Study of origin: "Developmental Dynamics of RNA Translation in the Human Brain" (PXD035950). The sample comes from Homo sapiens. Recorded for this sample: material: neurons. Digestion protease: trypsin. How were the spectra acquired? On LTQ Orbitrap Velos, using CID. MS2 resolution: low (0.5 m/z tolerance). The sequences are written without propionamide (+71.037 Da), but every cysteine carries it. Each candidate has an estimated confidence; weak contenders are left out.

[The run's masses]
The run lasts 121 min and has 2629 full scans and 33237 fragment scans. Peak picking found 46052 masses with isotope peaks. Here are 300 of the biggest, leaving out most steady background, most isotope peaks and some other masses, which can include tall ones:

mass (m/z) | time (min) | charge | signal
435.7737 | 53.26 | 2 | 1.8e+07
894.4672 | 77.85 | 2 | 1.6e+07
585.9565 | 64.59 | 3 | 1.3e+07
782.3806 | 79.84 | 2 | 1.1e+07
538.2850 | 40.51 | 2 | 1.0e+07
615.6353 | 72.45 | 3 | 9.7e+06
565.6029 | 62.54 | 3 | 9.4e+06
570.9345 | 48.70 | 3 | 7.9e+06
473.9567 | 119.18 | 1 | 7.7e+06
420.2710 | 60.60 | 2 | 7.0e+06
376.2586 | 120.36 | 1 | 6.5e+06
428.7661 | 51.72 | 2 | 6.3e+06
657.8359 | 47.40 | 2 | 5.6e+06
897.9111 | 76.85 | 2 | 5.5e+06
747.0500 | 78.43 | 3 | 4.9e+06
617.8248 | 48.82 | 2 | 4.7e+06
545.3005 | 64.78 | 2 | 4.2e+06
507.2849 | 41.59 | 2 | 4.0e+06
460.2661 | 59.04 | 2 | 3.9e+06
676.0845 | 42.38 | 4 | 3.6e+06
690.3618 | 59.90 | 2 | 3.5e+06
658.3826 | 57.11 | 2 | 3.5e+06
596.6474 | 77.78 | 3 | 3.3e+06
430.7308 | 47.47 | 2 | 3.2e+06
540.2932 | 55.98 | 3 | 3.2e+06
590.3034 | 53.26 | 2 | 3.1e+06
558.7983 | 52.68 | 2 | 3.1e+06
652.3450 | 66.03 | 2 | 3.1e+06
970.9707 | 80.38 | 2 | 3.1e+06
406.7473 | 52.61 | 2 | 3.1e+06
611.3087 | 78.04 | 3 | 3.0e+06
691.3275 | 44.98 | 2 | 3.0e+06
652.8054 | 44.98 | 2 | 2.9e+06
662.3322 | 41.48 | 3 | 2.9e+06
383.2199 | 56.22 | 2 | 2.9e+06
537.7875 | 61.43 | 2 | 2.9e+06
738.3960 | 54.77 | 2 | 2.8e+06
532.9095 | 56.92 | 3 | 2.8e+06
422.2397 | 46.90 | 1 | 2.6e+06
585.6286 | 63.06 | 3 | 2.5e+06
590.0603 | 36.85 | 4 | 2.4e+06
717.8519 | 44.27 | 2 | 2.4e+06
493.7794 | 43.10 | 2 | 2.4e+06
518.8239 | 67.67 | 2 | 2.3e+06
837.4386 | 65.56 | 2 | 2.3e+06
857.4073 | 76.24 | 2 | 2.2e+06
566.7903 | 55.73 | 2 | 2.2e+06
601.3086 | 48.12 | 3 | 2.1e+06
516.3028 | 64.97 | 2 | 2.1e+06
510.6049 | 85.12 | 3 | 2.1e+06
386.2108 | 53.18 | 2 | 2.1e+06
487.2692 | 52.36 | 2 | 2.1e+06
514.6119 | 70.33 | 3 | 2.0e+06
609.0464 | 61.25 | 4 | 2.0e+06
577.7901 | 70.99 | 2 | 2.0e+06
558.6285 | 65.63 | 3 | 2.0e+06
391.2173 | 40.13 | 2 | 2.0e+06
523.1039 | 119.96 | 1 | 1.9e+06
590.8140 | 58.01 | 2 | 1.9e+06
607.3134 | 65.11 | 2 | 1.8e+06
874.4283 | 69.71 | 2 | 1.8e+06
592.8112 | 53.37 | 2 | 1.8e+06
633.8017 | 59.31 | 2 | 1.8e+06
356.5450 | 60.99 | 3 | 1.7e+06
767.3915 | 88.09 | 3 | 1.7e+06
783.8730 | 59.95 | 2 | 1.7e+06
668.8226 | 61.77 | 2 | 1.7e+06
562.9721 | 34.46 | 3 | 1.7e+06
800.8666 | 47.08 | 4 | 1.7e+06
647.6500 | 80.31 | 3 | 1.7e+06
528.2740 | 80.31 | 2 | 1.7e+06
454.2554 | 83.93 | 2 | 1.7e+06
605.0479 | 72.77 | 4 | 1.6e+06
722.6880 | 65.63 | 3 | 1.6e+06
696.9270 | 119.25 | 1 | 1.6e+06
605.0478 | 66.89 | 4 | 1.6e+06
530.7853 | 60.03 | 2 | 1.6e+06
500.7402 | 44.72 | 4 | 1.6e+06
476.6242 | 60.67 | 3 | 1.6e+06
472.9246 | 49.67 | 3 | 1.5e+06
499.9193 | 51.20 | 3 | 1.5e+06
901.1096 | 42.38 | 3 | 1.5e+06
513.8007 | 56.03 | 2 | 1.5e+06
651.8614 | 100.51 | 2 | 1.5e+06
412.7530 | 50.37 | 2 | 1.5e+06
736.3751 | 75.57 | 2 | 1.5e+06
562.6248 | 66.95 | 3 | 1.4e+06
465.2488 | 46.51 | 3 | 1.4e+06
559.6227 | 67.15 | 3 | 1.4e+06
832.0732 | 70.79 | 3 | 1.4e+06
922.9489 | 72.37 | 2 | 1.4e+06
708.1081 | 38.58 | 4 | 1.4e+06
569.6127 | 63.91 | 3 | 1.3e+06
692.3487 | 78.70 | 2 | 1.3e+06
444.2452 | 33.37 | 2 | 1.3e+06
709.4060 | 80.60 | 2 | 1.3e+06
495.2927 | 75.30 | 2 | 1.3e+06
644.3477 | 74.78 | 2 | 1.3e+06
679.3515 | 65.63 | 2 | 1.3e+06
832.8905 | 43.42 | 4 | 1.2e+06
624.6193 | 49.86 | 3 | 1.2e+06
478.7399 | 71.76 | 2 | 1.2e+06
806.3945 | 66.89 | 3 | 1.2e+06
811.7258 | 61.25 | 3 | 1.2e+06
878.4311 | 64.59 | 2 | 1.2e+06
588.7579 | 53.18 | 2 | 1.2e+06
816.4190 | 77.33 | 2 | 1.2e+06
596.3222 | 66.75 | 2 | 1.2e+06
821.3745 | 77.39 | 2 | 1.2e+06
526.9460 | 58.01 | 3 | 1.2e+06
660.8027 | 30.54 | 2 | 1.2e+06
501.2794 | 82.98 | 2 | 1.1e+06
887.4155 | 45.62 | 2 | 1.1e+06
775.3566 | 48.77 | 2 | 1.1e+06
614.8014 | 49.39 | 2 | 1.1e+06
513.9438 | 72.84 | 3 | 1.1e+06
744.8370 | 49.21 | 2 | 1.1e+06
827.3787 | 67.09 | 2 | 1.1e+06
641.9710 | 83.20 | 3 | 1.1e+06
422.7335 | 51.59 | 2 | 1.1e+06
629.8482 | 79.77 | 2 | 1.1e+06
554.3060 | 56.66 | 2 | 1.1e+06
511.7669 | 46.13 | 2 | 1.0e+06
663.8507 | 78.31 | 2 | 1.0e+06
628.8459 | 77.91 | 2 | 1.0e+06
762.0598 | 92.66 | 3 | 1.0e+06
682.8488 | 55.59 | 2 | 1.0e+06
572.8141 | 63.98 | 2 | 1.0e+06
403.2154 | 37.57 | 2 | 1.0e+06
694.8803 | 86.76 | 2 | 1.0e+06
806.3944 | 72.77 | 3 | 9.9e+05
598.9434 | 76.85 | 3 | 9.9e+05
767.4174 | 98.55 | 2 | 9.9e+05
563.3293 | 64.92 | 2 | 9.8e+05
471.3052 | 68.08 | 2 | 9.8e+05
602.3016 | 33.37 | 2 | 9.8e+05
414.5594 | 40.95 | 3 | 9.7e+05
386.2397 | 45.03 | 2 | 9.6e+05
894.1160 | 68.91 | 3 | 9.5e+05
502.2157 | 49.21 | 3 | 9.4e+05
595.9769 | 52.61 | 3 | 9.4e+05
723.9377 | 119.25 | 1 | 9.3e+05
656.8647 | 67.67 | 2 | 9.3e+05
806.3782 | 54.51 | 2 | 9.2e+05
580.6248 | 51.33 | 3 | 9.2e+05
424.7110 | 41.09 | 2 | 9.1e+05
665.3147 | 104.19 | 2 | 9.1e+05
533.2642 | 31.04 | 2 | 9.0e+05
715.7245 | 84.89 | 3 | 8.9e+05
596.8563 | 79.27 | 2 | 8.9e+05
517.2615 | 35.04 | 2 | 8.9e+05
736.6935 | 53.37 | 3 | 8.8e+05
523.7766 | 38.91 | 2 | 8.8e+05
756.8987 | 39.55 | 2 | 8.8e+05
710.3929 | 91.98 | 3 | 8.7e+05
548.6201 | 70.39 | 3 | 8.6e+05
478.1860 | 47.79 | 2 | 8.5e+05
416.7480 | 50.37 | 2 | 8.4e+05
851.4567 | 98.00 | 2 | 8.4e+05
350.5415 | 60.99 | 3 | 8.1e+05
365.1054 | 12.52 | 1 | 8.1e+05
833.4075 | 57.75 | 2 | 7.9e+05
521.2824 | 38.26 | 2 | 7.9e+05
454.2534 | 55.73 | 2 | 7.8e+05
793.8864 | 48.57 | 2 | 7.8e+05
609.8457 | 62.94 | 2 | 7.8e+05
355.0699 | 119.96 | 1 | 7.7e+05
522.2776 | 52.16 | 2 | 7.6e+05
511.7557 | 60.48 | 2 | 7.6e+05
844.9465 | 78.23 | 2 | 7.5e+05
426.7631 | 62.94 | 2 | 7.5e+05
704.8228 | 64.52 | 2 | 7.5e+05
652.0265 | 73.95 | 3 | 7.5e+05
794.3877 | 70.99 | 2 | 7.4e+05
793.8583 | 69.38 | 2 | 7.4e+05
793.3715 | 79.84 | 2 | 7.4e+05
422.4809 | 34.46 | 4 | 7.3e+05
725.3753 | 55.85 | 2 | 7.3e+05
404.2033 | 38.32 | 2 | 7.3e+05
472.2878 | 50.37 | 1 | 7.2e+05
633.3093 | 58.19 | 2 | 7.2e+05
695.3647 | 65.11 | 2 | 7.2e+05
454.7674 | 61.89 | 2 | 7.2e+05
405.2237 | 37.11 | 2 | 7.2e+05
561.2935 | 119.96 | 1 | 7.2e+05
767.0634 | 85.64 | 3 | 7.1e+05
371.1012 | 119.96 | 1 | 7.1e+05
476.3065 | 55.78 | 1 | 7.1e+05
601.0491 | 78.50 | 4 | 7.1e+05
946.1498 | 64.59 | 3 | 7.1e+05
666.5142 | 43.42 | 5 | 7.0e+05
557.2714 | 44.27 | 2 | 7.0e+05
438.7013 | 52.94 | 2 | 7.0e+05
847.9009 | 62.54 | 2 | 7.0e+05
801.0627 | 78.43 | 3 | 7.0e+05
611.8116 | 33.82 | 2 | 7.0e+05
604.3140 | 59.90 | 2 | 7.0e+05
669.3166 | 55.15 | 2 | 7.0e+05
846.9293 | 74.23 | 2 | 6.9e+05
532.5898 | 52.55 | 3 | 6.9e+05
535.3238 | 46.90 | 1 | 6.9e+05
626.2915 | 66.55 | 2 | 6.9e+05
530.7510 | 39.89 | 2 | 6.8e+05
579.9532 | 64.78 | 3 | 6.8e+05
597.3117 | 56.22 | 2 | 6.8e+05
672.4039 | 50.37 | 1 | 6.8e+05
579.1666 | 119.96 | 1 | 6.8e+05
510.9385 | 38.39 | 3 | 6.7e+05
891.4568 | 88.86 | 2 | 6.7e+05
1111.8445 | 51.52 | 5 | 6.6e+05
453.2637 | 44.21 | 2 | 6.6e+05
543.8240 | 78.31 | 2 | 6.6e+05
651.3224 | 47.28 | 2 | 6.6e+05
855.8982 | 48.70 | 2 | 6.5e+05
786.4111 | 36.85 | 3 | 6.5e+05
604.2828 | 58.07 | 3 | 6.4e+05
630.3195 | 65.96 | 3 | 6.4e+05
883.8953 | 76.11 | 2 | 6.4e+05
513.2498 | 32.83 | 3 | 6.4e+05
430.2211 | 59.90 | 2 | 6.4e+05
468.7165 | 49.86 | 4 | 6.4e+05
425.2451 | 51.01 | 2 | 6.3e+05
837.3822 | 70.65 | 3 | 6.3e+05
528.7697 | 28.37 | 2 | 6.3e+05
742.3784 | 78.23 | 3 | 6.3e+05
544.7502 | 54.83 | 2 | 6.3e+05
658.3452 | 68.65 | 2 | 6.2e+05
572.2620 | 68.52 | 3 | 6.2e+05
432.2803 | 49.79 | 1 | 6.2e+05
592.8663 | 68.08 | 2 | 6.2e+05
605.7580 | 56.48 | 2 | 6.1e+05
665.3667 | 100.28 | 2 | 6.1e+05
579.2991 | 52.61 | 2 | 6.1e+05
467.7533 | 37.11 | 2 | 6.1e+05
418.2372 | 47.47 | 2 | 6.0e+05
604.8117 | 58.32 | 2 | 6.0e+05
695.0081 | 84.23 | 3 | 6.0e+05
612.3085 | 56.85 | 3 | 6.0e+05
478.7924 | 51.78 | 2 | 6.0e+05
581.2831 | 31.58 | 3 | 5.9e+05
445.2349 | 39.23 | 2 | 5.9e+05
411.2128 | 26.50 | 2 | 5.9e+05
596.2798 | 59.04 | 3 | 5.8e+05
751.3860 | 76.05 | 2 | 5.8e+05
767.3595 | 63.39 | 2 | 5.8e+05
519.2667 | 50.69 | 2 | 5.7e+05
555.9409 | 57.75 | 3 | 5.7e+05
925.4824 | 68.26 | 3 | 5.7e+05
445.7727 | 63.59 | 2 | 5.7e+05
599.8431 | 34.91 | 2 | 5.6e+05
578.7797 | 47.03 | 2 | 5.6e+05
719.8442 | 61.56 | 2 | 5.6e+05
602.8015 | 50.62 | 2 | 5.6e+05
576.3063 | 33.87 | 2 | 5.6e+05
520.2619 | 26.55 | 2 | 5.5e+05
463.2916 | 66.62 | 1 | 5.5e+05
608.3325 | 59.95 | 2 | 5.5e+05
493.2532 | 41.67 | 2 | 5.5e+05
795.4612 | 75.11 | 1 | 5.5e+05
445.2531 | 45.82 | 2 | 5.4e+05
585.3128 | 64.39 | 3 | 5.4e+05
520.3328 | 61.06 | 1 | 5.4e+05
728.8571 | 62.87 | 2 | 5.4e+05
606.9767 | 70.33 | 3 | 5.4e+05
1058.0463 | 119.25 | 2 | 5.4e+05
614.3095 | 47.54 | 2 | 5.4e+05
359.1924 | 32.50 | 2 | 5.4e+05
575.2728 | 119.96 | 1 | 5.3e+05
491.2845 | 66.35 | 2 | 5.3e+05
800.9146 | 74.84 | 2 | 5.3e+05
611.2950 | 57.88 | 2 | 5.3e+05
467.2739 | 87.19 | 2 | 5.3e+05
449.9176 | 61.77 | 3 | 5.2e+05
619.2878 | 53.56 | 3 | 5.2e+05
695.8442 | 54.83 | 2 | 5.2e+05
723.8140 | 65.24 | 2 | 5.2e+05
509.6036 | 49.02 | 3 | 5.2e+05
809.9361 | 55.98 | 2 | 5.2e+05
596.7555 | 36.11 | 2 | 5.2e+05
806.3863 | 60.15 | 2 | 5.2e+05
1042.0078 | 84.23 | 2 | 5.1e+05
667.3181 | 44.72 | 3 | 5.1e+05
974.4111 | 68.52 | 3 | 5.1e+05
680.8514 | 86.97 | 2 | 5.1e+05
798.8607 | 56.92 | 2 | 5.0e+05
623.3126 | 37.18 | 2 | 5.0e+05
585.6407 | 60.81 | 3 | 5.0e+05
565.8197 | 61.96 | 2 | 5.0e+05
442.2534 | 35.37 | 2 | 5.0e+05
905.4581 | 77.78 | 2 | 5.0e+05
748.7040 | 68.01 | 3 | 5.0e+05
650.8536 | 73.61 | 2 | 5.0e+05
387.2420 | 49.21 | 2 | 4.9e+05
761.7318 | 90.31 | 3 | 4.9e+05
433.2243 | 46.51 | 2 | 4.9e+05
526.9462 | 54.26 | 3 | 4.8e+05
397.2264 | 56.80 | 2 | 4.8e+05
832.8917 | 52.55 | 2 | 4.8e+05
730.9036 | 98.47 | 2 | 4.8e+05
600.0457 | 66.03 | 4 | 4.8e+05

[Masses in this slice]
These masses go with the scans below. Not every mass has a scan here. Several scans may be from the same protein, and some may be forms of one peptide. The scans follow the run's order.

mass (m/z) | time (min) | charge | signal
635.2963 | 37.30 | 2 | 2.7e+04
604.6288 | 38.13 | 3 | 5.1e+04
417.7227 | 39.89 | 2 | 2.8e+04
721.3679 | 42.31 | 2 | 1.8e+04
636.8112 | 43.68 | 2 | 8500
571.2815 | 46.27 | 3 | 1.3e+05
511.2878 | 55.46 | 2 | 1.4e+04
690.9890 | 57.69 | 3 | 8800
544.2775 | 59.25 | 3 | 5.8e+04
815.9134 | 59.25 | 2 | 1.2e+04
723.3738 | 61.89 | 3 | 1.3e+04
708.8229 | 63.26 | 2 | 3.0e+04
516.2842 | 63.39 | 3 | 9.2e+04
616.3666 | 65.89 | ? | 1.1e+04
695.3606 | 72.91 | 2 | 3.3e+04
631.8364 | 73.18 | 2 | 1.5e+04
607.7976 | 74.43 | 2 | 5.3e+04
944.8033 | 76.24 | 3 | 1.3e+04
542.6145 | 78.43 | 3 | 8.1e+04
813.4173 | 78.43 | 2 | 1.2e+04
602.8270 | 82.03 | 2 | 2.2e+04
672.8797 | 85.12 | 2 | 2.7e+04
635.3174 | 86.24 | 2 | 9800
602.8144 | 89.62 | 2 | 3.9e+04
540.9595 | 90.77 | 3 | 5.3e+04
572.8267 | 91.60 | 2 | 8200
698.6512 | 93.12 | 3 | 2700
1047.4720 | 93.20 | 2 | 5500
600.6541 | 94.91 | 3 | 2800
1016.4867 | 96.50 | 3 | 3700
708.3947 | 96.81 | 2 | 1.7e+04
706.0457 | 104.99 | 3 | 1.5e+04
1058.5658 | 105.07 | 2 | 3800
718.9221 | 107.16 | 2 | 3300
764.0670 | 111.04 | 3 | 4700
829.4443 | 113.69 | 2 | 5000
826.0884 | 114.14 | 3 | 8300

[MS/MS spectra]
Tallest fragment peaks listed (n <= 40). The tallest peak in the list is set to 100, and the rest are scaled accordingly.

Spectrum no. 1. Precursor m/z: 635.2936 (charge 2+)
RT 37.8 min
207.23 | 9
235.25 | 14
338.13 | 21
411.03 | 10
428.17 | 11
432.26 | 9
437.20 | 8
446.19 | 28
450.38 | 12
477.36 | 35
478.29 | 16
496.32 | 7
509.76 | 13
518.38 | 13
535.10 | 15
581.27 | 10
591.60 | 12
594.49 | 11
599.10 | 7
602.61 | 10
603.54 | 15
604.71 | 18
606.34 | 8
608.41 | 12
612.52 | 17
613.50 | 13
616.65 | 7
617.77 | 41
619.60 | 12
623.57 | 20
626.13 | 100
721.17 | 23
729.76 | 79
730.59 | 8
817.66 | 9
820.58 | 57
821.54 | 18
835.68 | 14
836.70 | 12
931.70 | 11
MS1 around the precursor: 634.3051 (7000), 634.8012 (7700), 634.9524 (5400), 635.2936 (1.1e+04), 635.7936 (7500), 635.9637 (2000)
Peptide matches:
1. SFSQPGSM[Oxidation]GLDK (35%)
From: Multiple coagulation factor deficiency protein 2 (MCFD2, Q8NI22), if the peptide is right
Matched peaks: 207.23: a2, 235.25: b2, 411.03: y8^2+, 432.26: y4 or b4-18, 450.38: b4, 518.38: y10^2+, 626.13: prec-18^2+, 820.58: y8, 821.54: y8 M+1

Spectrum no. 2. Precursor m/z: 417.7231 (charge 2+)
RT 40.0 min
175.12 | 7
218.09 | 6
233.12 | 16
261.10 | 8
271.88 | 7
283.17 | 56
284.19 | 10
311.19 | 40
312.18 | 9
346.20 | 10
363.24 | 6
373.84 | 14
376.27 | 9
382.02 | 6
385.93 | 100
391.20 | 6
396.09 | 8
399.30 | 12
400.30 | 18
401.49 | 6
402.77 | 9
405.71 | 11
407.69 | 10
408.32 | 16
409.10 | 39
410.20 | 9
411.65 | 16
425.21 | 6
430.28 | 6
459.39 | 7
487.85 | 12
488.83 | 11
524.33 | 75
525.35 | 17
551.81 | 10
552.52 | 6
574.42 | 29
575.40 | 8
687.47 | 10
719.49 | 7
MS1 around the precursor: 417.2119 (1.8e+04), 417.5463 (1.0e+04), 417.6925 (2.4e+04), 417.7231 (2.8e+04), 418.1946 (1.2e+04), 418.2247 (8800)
Peptide matches:
1. M[Oxidation]LDLGAAK (99%)
From: ATP synthase F(1) complex subunit delta, mitochondrial (ATP5F1D, P30049)
Matched peaks: 218.09: y2, 233.12: a2, 261.10: b2, 346.20: y4, 376.27: b3, 409.10: prec-18^2+, 459.39: y5, 574.42: y6, 575.40: y6 M+1, 687.47: y7

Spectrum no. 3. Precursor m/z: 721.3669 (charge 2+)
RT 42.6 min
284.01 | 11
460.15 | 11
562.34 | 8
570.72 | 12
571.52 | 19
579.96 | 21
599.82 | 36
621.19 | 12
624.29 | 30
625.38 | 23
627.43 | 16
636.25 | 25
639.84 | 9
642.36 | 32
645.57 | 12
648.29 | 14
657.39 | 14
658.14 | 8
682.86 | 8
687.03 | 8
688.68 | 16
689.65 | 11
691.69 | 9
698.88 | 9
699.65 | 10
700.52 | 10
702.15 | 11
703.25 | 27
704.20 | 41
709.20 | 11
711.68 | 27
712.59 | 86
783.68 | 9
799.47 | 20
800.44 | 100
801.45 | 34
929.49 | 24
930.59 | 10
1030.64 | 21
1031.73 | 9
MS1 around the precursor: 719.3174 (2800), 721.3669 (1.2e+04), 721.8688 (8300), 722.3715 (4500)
Peptide matches:
1. GLLQTEPQN[Deamidated]NQAK (60%)
2. GLLQTEPQ[Deamidated]NNQAK (15%)
3. GLLQTEPQNN[Deamidated]QAK (15%)
The fragments leave the site open.
From: Mitochondrial fission 1 protein (FIS1, Q9Y3D6)
Matched peaks under the best match: 284.01: b3, 460.15: y4, 579.96: y10^2+, 624.29: b6-18, 636.25: y11^2+, 642.36: b6, 703.25: y6, 712.59: prec-18^2+, 800.44: y7, 801.45: y7 M+1, 929.49: y8, 930.59: y8 M+1, 1030.64: y9, 1031.73: y9 M+1

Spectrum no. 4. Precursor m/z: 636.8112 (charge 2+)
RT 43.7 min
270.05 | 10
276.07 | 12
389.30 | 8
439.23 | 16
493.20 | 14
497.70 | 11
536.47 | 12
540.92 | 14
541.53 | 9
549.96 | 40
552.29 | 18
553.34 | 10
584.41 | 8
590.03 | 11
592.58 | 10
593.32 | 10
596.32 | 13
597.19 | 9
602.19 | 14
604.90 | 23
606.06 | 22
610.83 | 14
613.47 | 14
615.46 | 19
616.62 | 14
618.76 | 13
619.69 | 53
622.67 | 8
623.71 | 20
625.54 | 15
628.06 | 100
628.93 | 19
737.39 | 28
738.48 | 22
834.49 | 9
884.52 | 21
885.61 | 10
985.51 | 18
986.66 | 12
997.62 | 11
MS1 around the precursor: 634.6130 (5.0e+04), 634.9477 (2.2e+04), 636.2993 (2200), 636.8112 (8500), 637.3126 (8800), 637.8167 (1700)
Peptide matches:
1. SSLTM[Oxidation]GQLYEK (99%)
From: Gamma-aminobutyric acid receptor-associated protein-like 2 (GABARAPL2, P60520)
Matched peaks: 276.07: y2, 389.30: b4, 439.23: y3, 493.20: y8^2+, 549.96: y9^2+, 552.29: y4, 593.32: b6 or y10^2+, 628.06: prec-18^2+, 737.39: y6, 834.49: b8, 884.52: y7, 885.61: y7 M+1, 985.51: y8, 986.66: y8 M+1, 997.62: b9

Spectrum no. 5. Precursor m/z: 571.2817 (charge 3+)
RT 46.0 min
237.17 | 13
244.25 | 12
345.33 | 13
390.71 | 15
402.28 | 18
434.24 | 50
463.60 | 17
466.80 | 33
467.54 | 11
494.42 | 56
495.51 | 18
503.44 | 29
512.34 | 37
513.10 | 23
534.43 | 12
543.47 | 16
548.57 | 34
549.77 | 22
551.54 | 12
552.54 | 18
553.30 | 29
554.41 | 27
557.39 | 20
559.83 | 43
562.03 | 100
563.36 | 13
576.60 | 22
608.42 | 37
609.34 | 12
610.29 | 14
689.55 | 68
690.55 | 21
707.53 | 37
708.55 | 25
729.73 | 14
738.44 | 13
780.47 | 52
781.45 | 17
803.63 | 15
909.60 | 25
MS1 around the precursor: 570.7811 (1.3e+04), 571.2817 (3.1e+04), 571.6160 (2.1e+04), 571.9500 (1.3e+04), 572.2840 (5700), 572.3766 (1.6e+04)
Peptide matches:
1. VHPEIINEN[Deamidated]GNPSYK (75%)
2. VHPEIINENGN[Deamidated]PSYK (20%)
The fragments leave the site open.
From: Thioredoxin domain-containing protein 12 (TXNDC12, O95881)
Matched peaks under the best match: 237.17: b2, 345.33: b6^2+, 390.71: y7^2+, 402.28: b7^2+, 466.80: b8^2+, 494.42: y4, 495.51: y4 M+1, 503.44: y9-18^2+, 512.34: y9^2+, 576.60: b5, 608.42: y5, 609.34: y5 M+1, 689.55: b6, 690.55: b6 M+1, 738.44: y13^2+, 780.47: y7, 781.45: y7 M+1, 803.63: b7, 909.60: y8

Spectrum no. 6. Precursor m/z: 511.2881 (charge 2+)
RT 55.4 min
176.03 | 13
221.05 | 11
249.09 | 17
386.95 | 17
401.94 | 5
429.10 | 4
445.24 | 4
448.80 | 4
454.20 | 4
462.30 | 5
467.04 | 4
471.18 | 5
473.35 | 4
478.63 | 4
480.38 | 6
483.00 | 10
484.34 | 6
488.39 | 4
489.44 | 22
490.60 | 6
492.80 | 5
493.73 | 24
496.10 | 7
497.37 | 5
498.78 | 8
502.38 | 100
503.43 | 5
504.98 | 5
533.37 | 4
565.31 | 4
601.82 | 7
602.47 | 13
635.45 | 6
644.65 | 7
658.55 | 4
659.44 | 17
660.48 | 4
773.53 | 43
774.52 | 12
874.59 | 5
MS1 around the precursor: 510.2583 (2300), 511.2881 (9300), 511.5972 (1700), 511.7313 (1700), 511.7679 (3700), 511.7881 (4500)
Peptide matches:
1. FTNGLTLGAK (99%)
From: Profilin-2 (PFN2, P35080)
Matched peaks: 221.05: a2, 249.09: b2, 489.44: y5, 490.60: y5 M+1, 502.38: prec-18^2+, 533.37: b5, 602.47: y6, 659.44: y7, 660.48: y7 M+1, 773.53: y8, 774.52: y8 M+1, 874.59: y9

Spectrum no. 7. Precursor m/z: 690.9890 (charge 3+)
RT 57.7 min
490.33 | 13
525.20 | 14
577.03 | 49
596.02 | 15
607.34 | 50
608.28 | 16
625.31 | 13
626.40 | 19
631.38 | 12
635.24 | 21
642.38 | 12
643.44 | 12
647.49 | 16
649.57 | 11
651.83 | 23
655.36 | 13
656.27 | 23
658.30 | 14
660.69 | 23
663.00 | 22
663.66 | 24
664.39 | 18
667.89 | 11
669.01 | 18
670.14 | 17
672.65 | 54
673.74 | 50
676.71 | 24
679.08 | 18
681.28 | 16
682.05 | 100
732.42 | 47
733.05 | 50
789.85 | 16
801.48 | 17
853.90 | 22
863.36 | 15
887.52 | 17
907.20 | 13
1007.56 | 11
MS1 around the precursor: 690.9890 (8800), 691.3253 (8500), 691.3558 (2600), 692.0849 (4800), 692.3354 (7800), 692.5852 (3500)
Peptide matches:
1. HEPENPPPYEEAM[Oxidation]SVSLK via the M+1 peak (30%)
From: Reticulon-4 (RTN4, Q9NQC3), if the peptide is right
Matched peaks: 596.02: b10^2+, 607.34: b5, 608.28: b5 M+1, 635.24: y11^2+, 732.42: y13^2+, 801.48: b7

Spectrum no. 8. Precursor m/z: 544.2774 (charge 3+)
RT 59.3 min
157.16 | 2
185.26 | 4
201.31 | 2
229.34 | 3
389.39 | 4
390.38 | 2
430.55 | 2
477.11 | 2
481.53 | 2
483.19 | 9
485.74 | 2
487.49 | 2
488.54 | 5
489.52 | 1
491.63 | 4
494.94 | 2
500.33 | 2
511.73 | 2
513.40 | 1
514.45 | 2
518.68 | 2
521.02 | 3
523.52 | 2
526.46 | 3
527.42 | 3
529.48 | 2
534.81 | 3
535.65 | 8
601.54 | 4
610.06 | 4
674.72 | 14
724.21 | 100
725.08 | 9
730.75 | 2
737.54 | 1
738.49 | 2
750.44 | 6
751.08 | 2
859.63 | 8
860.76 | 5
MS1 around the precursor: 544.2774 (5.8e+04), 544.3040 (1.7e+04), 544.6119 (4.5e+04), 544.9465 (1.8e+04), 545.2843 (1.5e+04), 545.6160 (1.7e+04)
Peptide matches:
1. AIVEDDEKDGDKIAI (90%)
From: Protein phosphatase 1 regulatory subunit 17 (PPP1R17, O96001)
Matched peaks: 483.19: y13^3+, 485.74: y9-18^2+, 610.06: y11^2+, 674.72: y12^2+, 724.21: y13^2+, 750.44: b14^2+, 859.63: y8, 860.76: y8 M+1

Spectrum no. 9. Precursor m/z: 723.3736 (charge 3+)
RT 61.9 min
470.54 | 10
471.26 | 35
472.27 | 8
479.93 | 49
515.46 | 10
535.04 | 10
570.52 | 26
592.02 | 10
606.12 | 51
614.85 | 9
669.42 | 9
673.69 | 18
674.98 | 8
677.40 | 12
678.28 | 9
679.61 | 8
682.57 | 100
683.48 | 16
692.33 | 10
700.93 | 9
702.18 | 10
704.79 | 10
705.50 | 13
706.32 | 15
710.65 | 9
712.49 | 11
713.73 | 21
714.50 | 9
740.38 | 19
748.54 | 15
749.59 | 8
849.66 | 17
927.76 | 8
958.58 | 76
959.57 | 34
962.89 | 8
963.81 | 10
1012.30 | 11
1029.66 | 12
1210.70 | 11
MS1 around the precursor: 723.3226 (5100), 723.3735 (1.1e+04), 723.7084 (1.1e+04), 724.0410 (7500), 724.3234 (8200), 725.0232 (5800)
Peptide matches:
1. KAEAAPGPMSQAAPLASDSLQK (90%)
From: Protocadherin-16 (DCHS1, Q96JQ0)
Matched peaks: 471.26: b5, 472.27: b5 M+1, 479.93: y9^2+, 515.46: y10^2+, 535.04: b11^2+, 570.52: b12^2+, 606.12: b13^2+, 614.85: y12^2+, 677.40: y6, 748.54: y7, 749.59: y7 M+1, 849.66: y17^2+, 958.58: y9, 959.57: y9 M+1, 1029.66: y10, 1210.70: b13

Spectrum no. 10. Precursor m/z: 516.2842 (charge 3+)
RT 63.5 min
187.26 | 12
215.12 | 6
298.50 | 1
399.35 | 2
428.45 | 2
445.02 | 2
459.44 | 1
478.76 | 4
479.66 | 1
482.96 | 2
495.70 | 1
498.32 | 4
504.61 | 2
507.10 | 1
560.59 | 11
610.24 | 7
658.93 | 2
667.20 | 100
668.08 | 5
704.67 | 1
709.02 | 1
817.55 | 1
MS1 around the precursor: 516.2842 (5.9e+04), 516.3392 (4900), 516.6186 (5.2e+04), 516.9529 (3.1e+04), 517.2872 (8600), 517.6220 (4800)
Peptide matches: unknown

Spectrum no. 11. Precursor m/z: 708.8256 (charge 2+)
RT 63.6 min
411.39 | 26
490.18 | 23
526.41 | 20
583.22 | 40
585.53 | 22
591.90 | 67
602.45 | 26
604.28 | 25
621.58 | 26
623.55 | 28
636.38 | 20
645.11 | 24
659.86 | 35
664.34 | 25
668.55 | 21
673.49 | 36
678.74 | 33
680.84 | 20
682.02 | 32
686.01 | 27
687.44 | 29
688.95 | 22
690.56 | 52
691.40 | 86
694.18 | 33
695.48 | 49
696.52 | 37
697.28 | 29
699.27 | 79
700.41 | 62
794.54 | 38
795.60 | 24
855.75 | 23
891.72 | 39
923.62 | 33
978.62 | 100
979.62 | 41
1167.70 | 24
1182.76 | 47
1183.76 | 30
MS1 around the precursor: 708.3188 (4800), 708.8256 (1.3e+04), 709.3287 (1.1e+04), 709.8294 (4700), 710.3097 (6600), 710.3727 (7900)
Peptide matches:
1. AYGFSCDGEGVLK (99%)
From: Protein C10 (C12orf57, Q99622)
Matched peaks: 411.39: a4, 490.18: y9^2+, 526.41: b5, 585.53: y6-17, 591.90: y11^2+, 602.45: y6, 673.49: y12^2+, 891.72: y8, 978.62: y9, 979.62: y9 M+1, 1182.76: y11, 1183.76: y11 M+1

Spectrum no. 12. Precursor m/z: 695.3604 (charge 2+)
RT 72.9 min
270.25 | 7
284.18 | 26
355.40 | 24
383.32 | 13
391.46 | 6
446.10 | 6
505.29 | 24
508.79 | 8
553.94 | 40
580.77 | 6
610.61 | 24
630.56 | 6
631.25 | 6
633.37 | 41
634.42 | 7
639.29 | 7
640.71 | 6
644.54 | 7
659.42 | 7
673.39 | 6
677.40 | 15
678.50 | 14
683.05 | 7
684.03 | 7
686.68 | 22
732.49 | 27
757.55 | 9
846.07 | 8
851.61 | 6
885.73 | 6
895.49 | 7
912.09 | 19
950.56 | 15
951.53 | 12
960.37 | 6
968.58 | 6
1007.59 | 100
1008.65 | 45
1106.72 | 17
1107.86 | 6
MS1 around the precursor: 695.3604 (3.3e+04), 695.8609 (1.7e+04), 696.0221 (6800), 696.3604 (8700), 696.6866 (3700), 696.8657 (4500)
Peptide matches:
1. LGLVGW[Dioxidation]VQNTDR (90%)
From: Acylphosphatase-1 (ACYP1, P07311)
Matched peaks: 284.18: b3, 355.40: a4, 383.32: b4, 391.46: y3, 505.29: y4, 553.94: y9^2+, 610.61: y10^2+, 633.37: y5, 634.42: y5 M+1, 686.68: prec-18^2+, 732.49: y6, 757.55: b7, 885.73: b8, 950.56: y7, 951.53: y7 M+1, 1007.59: y8, 1008.65: y8 M+1, 1106.72: y9, 1107.86: y9 M+1

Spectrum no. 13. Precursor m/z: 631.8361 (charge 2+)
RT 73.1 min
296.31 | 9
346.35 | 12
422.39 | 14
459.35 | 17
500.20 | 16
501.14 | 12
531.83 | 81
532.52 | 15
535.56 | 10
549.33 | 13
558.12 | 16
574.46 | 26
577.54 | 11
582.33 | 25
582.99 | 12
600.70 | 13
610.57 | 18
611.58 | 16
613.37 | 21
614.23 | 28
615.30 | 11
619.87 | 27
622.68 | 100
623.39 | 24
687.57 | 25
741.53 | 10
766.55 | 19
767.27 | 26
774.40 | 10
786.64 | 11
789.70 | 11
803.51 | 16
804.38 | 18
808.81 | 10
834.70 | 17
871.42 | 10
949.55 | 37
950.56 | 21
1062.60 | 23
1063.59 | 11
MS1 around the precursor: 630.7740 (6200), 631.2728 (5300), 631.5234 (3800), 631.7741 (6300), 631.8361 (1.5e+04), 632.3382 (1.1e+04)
Relative to scan 2, the neutral mass is about 428.23 Da heavier. The peaks in common include scan 2's y4, y5, y6 and y7. Moved by the same mass: that scan's b3 to 804.38 (b7 here).
Peptide matches:
1. VTLDM[Oxidation]LDLGAAK (99%)
From: ATP synthase F(1) complex subunit delta, mitochondrial (ATP5F1D, P30049)
Matched peaks: 296.31: b3-18, 346.35: y4, 459.35: y5, 531.83: y10^2+, 574.46: y6, 582.33: y11^2+, 622.68: prec-18^2+, 687.57: y7, 804.38: b7, 834.70: y8, 949.55: y9, 950.56: y9 M+1, 1062.60: y10, 1063.59: y10 M+1

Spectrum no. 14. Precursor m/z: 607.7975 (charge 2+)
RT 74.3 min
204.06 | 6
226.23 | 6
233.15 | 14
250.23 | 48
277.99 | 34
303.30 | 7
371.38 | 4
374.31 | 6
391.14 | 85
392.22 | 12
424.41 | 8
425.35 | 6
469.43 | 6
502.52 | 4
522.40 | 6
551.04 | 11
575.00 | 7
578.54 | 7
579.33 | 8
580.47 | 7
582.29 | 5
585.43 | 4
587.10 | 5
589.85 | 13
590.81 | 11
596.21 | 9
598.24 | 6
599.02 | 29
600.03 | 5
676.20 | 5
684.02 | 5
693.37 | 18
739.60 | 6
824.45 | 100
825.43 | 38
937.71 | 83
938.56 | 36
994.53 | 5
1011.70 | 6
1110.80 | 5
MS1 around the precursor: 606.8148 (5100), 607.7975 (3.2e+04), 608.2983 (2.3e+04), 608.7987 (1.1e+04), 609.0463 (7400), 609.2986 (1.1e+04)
Peptide matches:
1. NYIMDFQVGK (99%)
From: Retinol-binding protein 1 (RBP1, P09455)
Matched peaks: 204.06: y2, 250.23: a2, 277.99: b2, 303.30: y3, 374.31: b3-17, 391.14: b3, 392.22: b3 M+1, 469.43: y8^2+, 522.40: b4, 551.04: y9^2+, 578.54: y5, 599.02: prec-18^2+, 693.37: y6, 824.45: y7, 825.43: y7 M+1, 937.71: y8, 938.56: y8 M+1, 994.53: b8-17, 1011.70: b8

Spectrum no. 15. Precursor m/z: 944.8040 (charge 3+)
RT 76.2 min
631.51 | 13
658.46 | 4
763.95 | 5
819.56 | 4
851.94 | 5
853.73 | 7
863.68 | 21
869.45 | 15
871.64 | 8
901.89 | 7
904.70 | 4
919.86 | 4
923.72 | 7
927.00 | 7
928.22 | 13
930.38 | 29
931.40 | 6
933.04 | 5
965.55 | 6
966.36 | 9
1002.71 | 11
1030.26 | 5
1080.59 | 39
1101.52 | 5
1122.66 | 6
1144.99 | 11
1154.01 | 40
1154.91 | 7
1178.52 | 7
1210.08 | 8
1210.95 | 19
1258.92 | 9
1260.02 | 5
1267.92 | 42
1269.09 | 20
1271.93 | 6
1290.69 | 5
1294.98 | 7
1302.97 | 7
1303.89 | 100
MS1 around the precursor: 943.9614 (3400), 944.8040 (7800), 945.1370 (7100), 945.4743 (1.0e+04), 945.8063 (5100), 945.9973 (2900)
Peptide matches:
1. NIADLM[Oxidation]TQAGVEELESENKIPATQKS (90%)
From: Heat shock factor-binding protein 1 (HSBP1, O75506)
Matched peaks: 631.51: y6, 851.94: y15^2+, 869.45: y24^3+, 930.38: y17^2+, 965.55: y18^2+, 1101.52: b20^2+, 1144.99: y21-18^2+ or y21-17^2+, 1154.01: y21^2+, 1210.08: y22^2+, 1258.92: y23-18^2+ or y23-17^2+, 1267.92: y23^2+

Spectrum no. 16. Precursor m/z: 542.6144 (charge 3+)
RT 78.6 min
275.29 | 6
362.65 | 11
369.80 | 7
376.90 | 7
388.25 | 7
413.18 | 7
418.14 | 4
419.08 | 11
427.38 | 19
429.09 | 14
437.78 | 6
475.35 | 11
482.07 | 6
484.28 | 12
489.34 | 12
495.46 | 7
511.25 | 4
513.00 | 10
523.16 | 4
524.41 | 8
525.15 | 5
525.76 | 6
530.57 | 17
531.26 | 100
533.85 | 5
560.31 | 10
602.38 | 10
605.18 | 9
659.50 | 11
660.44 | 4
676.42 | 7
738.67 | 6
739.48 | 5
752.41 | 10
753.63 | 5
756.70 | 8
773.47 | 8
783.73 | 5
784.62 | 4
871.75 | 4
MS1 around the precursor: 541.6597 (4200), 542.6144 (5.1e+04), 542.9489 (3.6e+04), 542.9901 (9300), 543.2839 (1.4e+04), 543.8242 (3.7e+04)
Against scan 6, this peptide measures about 604.26 Da heavier. Recurring here: that scan's y5, y6, y7 and y8.
Peptide matches:
1. DREGFFTNGLTLGAK (99%)
From: Profilin-2 (PFN2, P35080)
Matched peaks: 275.29: y3, 388.25: y4, 427.38: b7^2+, 437.78: y9^2+, 475.35: b8-18^2+, 484.28: b8^2+, 489.34: y5, 511.25: y10^2+, 513.00: b9^2+, 560.31: b10-18^2+, 602.38: y6, 659.50: y7, 660.44: y7 M+1, 676.42: b12^2+, 752.41: b6, 773.47: y8

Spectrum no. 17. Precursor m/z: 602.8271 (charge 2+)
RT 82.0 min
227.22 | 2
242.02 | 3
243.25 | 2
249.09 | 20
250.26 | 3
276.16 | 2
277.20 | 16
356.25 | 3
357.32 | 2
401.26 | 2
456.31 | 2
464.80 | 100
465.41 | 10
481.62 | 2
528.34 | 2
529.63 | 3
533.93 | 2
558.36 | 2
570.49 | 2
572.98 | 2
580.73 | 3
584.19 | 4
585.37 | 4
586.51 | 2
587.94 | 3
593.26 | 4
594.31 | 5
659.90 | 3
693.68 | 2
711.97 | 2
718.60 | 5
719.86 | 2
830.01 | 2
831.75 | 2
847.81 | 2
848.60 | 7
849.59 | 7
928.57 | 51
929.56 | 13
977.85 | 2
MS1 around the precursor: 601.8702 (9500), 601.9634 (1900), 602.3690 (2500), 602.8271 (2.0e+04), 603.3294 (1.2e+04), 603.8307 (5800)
Peptide matches:
1. YIPLLDVDEK (75%)
From: Microtubule-associated protein 4 (MAP4, P27816), if the peptide is right
Matched peaks: 249.09: a2, 276.16: y2, 277.20: b2, 356.25: b3-18, 464.80: y8^2+, 718.60: y6, 928.57: y8

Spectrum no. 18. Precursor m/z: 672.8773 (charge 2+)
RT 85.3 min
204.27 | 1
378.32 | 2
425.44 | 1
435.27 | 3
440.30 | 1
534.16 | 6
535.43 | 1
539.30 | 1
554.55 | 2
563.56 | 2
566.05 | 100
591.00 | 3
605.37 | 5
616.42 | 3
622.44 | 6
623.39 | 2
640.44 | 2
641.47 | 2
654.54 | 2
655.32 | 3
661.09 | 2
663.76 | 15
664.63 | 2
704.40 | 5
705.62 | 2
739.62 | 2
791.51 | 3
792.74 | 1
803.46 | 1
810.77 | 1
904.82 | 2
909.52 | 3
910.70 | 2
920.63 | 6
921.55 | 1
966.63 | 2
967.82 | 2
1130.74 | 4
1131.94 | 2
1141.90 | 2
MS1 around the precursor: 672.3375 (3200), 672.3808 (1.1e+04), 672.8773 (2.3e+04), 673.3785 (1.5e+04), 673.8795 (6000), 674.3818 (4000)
Peptide matches:
1. ITPIEIDM[Oxidation]IVGK (98%)
From: Profilin-2 (PFN2, P35080)
Matched peaks: 204.27: y2, 554.55: b5, 566.05: y10^2+, 616.42: y11^2+, 663.76: prec-18^2+, 791.51: y7, 920.63: y8, 921.55: y8 M+1, 1130.74: y10, 1131.94: y10 M+1

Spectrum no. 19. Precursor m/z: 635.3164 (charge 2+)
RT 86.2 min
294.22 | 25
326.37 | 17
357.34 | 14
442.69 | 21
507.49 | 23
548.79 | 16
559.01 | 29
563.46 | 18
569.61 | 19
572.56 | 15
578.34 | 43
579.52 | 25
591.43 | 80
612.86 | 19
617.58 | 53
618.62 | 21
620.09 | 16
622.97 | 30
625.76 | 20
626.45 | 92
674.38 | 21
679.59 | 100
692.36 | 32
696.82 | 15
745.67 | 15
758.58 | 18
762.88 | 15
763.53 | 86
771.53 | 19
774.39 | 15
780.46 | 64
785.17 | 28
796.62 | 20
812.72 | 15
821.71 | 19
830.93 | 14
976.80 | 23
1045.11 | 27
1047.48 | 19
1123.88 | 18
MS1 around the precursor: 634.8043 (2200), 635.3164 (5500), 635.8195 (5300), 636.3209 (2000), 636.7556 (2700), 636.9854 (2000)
Peptide matches:
1. YVWAATAGGVFQ (98%)
From: Profilin-2 (PFN2, P35080)
Matched peaks: 294.22: y2, 507.49: y5, 563.46: a5, 578.34: y6, 591.43: b5, 626.45: prec-18^2+, 674.38: b6-18, 679.59: y7, 692.36: b6, 763.53: b7, 821.71: y9, 976.80: b10, 1123.88: b11

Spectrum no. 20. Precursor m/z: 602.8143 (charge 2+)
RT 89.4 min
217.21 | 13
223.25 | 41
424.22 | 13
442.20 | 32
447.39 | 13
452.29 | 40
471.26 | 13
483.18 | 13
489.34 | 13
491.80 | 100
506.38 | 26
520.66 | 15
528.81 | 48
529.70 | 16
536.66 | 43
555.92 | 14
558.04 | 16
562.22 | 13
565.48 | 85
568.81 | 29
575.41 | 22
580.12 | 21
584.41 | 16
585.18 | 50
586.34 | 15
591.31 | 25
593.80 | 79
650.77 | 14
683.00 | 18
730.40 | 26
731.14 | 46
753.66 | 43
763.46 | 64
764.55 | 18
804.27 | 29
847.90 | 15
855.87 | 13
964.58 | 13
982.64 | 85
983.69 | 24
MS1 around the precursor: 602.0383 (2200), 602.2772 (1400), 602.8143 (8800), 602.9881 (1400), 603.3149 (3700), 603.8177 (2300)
Peptide matches:
1. QVDVPTLTGAFG (80%)
From: ATP synthase F(1) complex subunit delta, mitochondrial (ATP5F1D, P30049), if the peptide is right
Matched peaks: 223.25: y2, 424.22: b4-18, 442.20: b4, 452.29: y5, 565.48: y6, 593.80: prec-18^2+, 753.66: b7, 763.46: y8, 764.55: y8 M+1, 964.58: b10-18, 982.64: b10, 983.69: b10 M+1

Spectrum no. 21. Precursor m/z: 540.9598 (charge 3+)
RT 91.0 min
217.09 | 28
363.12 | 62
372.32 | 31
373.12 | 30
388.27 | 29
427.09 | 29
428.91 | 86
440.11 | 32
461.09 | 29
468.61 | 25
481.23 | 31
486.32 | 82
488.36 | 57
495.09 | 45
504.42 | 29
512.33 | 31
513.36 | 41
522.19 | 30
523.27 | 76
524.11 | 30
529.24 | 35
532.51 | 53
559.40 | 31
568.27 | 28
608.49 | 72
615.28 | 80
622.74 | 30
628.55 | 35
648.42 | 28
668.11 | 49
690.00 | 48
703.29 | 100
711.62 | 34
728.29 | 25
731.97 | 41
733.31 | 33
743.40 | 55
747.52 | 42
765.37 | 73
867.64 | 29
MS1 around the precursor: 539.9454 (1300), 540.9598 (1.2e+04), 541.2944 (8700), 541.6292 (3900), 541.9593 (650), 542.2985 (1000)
Peptide matches:
1. FKPIEQLLGFTPSSG (90%)
From: Anaphase-promoting complex subunit 16 (ANAPC16, Q96DE5)
Matched peaks: 372.32: b6^2+, 428.91: b7^2+, 486.32: b4, 615.28: b5, 728.29: y14-18^2+, 743.40: b6, 765.37: y8

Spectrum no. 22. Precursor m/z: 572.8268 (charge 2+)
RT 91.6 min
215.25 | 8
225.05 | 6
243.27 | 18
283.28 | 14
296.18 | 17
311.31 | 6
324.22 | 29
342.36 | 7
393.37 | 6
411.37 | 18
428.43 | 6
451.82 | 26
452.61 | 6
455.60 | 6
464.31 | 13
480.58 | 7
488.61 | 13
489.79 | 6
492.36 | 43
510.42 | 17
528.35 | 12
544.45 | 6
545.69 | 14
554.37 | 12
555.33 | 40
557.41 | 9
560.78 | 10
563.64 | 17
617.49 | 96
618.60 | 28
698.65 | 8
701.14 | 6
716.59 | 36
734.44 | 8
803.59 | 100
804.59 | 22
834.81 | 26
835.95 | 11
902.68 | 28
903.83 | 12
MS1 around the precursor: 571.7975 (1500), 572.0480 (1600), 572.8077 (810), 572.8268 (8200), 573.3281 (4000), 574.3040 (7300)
Peptide matches:
1. ELVSVEDLLK (99%)
From: Mitochondrial fission 1 protein (FIS1, Q9Y3D6)
Matched peaks: 215.25: a2, 243.27: b2, 324.22: b3-18, 342.36: b3, 393.37: y7-18^2+, 411.37: b4-18, 451.82: y8^2+, 510.42: b5-18, 528.35: b5, 617.49: y5, 618.60: y5 M+1, 716.59: y6, 803.59: y7, 804.59: y7 M+1, 902.68: y8, 903.83: y8 M+1

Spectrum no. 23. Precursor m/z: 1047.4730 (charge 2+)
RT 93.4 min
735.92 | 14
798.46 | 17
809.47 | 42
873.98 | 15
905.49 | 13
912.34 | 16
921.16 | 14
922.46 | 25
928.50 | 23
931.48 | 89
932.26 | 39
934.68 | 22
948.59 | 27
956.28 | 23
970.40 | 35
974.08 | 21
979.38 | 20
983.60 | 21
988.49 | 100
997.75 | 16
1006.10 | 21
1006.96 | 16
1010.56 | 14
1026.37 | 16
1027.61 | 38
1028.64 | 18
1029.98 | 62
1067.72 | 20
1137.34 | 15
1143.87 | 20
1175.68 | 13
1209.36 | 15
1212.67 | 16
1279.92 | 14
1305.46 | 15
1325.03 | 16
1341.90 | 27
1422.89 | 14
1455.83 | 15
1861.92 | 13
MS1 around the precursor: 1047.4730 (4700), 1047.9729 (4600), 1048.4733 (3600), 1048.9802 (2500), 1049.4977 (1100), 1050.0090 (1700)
Peptide matches:
1. NYIM[Oxidation]DFQVGKEFEEDLT (99%)
From: Retinol-binding protein 1 (RBP1, P09455)
Matched peaks: 809.47: b13^2+, 873.98: b14^2+, 928.50: b7, 931.48: b15^2+, 1010.56: y8, 1027.61: b8, 1028.64: b8 M+1, 1067.72: y9, 1212.67: b10, 1861.92: b15

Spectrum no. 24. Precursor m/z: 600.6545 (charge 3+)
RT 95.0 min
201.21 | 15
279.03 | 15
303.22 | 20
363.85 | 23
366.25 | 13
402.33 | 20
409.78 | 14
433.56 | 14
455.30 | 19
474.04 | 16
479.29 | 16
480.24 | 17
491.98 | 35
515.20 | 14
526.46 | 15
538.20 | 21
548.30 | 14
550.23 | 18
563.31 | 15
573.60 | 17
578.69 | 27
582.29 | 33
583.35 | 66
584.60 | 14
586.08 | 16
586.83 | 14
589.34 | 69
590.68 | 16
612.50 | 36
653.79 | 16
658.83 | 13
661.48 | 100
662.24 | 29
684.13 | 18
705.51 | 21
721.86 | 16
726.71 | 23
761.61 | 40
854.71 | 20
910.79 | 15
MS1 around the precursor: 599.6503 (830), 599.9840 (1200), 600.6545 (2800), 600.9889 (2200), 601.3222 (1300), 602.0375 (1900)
Peptide matches:
1. FMSLPELQQNPLVQR (99%)
From: Calcineurin subunit B type 1 (PPP3R1, P63098)
Matched peaks: 279.03: b2, 303.22: y2, 363.85: y6^2+, 366.25: b3, 402.33: y3, 409.78: b7^2+, 474.04: b8^2+, 479.29: b4, 491.98: y8^2+, 515.20: y4, 538.20: b9^2+, 548.30: y9^2+ or a5, 586.08: b10-18^2+, 612.50: y5, 661.48: y11^2+, 705.51: b6, 726.71: y6, 761.61: y13^2+, 854.71: y7

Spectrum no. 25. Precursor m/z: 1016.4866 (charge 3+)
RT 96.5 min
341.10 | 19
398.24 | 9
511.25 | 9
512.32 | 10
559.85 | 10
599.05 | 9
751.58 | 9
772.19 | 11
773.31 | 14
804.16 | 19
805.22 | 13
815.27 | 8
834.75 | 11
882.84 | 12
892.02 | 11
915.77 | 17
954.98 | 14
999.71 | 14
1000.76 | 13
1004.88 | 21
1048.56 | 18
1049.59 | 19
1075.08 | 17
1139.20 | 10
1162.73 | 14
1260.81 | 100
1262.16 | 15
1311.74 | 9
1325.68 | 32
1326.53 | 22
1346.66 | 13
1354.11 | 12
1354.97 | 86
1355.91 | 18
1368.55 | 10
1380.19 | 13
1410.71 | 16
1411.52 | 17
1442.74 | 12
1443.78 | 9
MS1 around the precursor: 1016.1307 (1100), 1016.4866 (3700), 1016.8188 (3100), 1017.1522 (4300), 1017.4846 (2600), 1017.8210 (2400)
Peptide matches: no confident match

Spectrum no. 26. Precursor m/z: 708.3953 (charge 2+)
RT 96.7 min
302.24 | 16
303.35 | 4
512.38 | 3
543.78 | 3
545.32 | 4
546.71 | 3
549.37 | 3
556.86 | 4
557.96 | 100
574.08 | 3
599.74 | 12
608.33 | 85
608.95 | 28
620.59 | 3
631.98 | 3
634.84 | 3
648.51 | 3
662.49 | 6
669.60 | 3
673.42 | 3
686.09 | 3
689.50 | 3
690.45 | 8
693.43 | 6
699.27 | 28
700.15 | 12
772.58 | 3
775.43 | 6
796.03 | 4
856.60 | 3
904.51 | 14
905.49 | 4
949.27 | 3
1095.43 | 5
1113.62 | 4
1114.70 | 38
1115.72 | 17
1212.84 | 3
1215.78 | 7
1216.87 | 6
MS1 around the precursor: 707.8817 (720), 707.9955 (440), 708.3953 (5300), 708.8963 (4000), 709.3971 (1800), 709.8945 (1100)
Peptide matches:
1. SITPIEIDMIVGK (99%)
From: Profilin-2 (PFN2, P35080)
Matched peaks: 302.24: b3, 512.38: b5, 557.96: y10^2+, 608.33: y11^2+, 662.49: y6, 699.27: prec-18^2+, 775.43: y7, 904.51: y8, 905.49: y8 M+1, 1113.62: b10, 1114.70: y10, 1115.72: y10 M+1, 1212.84: b11, 1215.78: y11, 1216.87: y11 M+1

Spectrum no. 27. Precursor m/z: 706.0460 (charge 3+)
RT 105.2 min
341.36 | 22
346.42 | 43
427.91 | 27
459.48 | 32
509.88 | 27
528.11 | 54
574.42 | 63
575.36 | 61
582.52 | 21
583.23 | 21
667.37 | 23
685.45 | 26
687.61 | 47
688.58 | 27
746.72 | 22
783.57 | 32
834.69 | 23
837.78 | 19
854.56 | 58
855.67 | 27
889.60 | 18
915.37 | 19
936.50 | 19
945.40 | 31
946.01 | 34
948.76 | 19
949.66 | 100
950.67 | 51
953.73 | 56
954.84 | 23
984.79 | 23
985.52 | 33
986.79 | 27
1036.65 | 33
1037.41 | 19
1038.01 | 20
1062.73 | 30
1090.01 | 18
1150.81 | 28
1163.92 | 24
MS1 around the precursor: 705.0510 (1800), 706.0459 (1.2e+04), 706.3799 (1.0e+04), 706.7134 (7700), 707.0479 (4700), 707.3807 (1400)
Relative to scan 13, this peptide measures about 853.46 Da heavier. Recurring here: that scan's y4, y5, y6, y7, y8, y9, y10 and y11^2+.
Peptide matches:
1. VQLLAEEAVTLDM[Oxidation]LDLGAAK (99%)
From: ATP synthase F(1) complex subunit delta, mitochondrial (ATP5F1D, P30049)
Matched peaks: 341.36: b3, 346.42: y4, 427.91: b8^2+, 459.48: y5, 528.11: b10^2+, 574.42: y6, 582.52: y11^2+, 667.37: y13^2+, 687.61: y7, 688.58: y7 M+1, 783.57: b7, 834.69: y8, 854.56: b8, 855.67: b8 M+1, 945.40: y18^2+, 949.66: y9, 950.67: y9 M+1, 953.73: b9, 954.84: b9 M+1, 985.52: b19^2+, 1062.73: y10, 1150.81: b11-17, 1163.92: y11

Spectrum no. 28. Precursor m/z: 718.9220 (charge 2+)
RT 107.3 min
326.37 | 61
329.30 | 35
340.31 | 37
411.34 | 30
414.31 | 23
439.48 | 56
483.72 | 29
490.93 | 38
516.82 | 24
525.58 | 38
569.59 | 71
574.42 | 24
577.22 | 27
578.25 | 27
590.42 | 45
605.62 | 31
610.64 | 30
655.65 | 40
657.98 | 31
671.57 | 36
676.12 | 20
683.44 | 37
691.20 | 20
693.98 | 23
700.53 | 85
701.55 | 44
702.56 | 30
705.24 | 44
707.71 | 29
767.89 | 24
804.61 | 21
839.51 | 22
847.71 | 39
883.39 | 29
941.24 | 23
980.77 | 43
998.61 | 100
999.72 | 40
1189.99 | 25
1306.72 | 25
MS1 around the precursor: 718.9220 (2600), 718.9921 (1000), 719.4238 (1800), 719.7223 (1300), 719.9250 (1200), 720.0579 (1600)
Peptide matches: unassigned

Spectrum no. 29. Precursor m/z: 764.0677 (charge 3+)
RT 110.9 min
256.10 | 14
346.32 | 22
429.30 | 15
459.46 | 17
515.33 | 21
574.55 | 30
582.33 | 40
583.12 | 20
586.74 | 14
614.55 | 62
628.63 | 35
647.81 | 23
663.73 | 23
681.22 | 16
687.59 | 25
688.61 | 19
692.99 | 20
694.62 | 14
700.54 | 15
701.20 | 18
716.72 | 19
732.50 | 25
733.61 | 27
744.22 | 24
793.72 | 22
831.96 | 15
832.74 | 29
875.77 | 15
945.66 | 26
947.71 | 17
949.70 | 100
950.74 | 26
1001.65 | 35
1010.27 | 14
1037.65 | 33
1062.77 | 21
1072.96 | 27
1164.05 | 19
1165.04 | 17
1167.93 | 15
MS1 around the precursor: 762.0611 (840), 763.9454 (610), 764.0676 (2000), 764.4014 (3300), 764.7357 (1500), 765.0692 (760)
Against scan 27, this peptide measures about 174.07 Da heavier. Recurring here: that scan's y4, y5, y6, y7, y9, y10 and y11^2+. Shifted by that mass, divided by the ion's charge: scan 27's b19^2+ to 1072.96 (b21^2+ here).
Peptide matches:
1. SSVQLLAEEAVTLDM[Oxidation]LDLGAAK (90%)
From: ATP synthase F(1) complex subunit delta, mitochondrial (ATP5F1D, P30049)
Matched peaks: 346.32: y4, 459.46: y5, 574.55: y6, 582.33: y11^2+, 628.63: b6, 687.59: y7, 793.72: b15-18^2+, 949.70: y9, 950.74: y9 M+1, 1001.65: b19^2+, 1062.77: y10, 1072.96: b21^2+

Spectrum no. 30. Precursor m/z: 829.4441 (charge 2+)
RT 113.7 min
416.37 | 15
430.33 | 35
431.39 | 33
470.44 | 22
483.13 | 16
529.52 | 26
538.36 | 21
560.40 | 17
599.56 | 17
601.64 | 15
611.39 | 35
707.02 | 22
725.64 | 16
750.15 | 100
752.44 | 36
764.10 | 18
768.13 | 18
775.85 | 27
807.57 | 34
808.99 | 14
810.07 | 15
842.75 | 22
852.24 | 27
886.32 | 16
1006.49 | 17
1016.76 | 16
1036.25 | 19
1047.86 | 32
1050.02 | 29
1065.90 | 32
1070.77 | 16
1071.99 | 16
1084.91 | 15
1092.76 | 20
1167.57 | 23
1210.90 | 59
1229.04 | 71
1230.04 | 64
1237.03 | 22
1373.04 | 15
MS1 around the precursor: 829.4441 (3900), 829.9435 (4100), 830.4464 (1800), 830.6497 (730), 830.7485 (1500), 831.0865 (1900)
Peptide matches: unknown

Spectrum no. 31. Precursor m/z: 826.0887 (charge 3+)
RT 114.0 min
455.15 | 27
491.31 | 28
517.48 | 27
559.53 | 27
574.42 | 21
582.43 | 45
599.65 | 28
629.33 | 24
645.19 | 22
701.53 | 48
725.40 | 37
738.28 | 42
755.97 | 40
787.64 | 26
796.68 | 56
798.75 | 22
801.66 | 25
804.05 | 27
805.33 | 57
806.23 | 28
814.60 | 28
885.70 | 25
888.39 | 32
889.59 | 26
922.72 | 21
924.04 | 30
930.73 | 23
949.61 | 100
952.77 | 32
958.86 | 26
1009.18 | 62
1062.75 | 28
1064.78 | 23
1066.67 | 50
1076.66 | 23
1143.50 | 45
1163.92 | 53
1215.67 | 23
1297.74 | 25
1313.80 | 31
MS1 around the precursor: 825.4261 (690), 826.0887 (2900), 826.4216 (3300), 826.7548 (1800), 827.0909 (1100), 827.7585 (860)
Relative to scan 29, this peptide measures about 186.06 Da heavier. The peaks in common include scan 29's y6, y9, y10 and y11^2+. Shifted by that mass: scan 29's b6 to 814.60 (b8 here).
Peptide matches:
1. ADSSVQLLAEEAVTLDM[Oxidation]LDLGAAK (90%)
From: ATP synthase F(1) complex subunit delta, mitochondrial (ATP5F1D, P30049)
Matched peaks: 574.42: y6, 582.43: y11^2+, 701.53: b7, 787.64: y15-18^2+, 796.68: y15^2+, 814.60: b8, 885.70: b9, 888.39: y17^2+, 949.61: y9, 1009.18: y19^2+, 1062.75: y10, 1163.92: y11, 1313.80: b13

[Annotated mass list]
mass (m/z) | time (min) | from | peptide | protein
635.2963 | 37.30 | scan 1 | SFSQPGSM[Oxidation]GLDK (only a guess) | MCFD2, if the peptide is right
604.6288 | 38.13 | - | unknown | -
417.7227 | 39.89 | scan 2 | M[Oxidation]LDLGAAK | ATP5F1D
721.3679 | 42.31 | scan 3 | GLLQTEPQN[Deamidated]NQAK (site uncertain) | FIS1
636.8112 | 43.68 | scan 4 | SSLTM[Oxidation]GQLYEK | GABARAPL2
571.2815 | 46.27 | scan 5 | VHPEIINEN[Deamidated]GNPSYK (site uncertain) | TXNDC12
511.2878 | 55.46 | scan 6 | FTNGLTLGAK | PFN2
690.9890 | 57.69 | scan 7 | HEPENPPPYEEAM[Oxidation]SVSLK via the M+1 peak (only a guess) | RTN4, if the peptide is right
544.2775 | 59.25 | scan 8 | AIVEDDEKDGDKIAI | PPP1R17
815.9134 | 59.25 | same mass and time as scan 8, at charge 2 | AIVEDDEKDGDKIAI | PPP1R17
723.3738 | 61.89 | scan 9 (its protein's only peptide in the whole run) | KAEAAPGPMSQAAPLASDSLQK | DCHS1 (rests on one peptide)
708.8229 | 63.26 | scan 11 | AYGFSCDGEGVLK | C12orf57
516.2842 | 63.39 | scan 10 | unknown | -
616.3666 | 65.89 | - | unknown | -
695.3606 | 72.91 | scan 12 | LGLVGW[Dioxidation]VQNTDR | ACYP1
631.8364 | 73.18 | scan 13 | VTLDM[Oxidation]LDLGAAK | ATP5F1D
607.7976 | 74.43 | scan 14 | NYIMDFQVGK | RBP1
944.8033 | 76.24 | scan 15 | NIADLM[Oxidation]TQAGVEELESENKIPATQKS | HSBP1
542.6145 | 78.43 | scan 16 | DREGFFTNGLTLGAK | PFN2
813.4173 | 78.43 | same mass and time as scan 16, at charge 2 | DREGFFTNGLTLGAK | PFN2
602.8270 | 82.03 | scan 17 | YIPLLDVDEK (uncertain) | MAP4, if the peptide is right
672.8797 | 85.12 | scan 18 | ITPIEIDM[Oxidation]IVGK | PFN2
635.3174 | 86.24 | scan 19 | YVWAATAGGVFQ | PFN2
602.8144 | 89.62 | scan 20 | QVDVPTLTGAFG (uncertain) | ATP5F1D, if the peptide is right
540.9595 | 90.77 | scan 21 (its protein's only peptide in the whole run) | FKPIEQLLGFTPSSG | ANAPC16 (rests on one peptide)
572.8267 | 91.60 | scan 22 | ELVSVEDLLK | FIS1
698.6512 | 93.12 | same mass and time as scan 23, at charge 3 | NYIM[Oxidation]DFQVGKEFEEDLT | RBP1
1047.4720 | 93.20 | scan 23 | NYIM[Oxidation]DFQVGKEFEEDLT | RBP1
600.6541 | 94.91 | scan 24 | FMSLPELQQNPLVQR | PPP3R1
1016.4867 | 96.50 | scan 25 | unknown | -
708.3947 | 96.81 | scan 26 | SITPIEIDMIVGK | PFN2
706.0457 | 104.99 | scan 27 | VQLLAEEAVTLDM[Oxidation]LDLGAAK | ATP5F1D
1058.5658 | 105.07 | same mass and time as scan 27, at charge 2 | VQLLAEEAVTLDM[Oxidation]LDLGAAK | ATP5F1D
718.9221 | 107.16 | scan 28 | unknown | -
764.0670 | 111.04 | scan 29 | SSVQLLAEEAVTLDM[Oxidation]LDLGAAK | ATP5F1D
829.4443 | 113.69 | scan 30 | unknown | -
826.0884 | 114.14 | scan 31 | ADSSVQLLAEEAVTLDM[Oxidation]LDLGAAK | ATP5F1D

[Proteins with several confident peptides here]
- Scans 2, 13, 27, 29 and 31: 5 peptides of ATP synthase F(1) complex subunit delta, mitochondrial (ATP5F1D, P30049). These scans cover residues 108-131 of its 168 residues. Scan 20 may belong here too.
- Scans 3 and 22: 2 peptides of Mitochondrial fission 1 protein (FIS1, Q9Y3D6). These scans cover residues 7-16 and 96-108 of its 152 residues.
- Scans 6, 16, 18, 19 and 26: 5 peptides of Profilin-2 (PFN2, P35080). These scans cover residues 30-69 of its 140 residues.
- Scans 14 and 23: 2 peptides of Retinol-binding protein 1 (RBP1, P09455). These scans cover residues 60-76 of its 135 residues.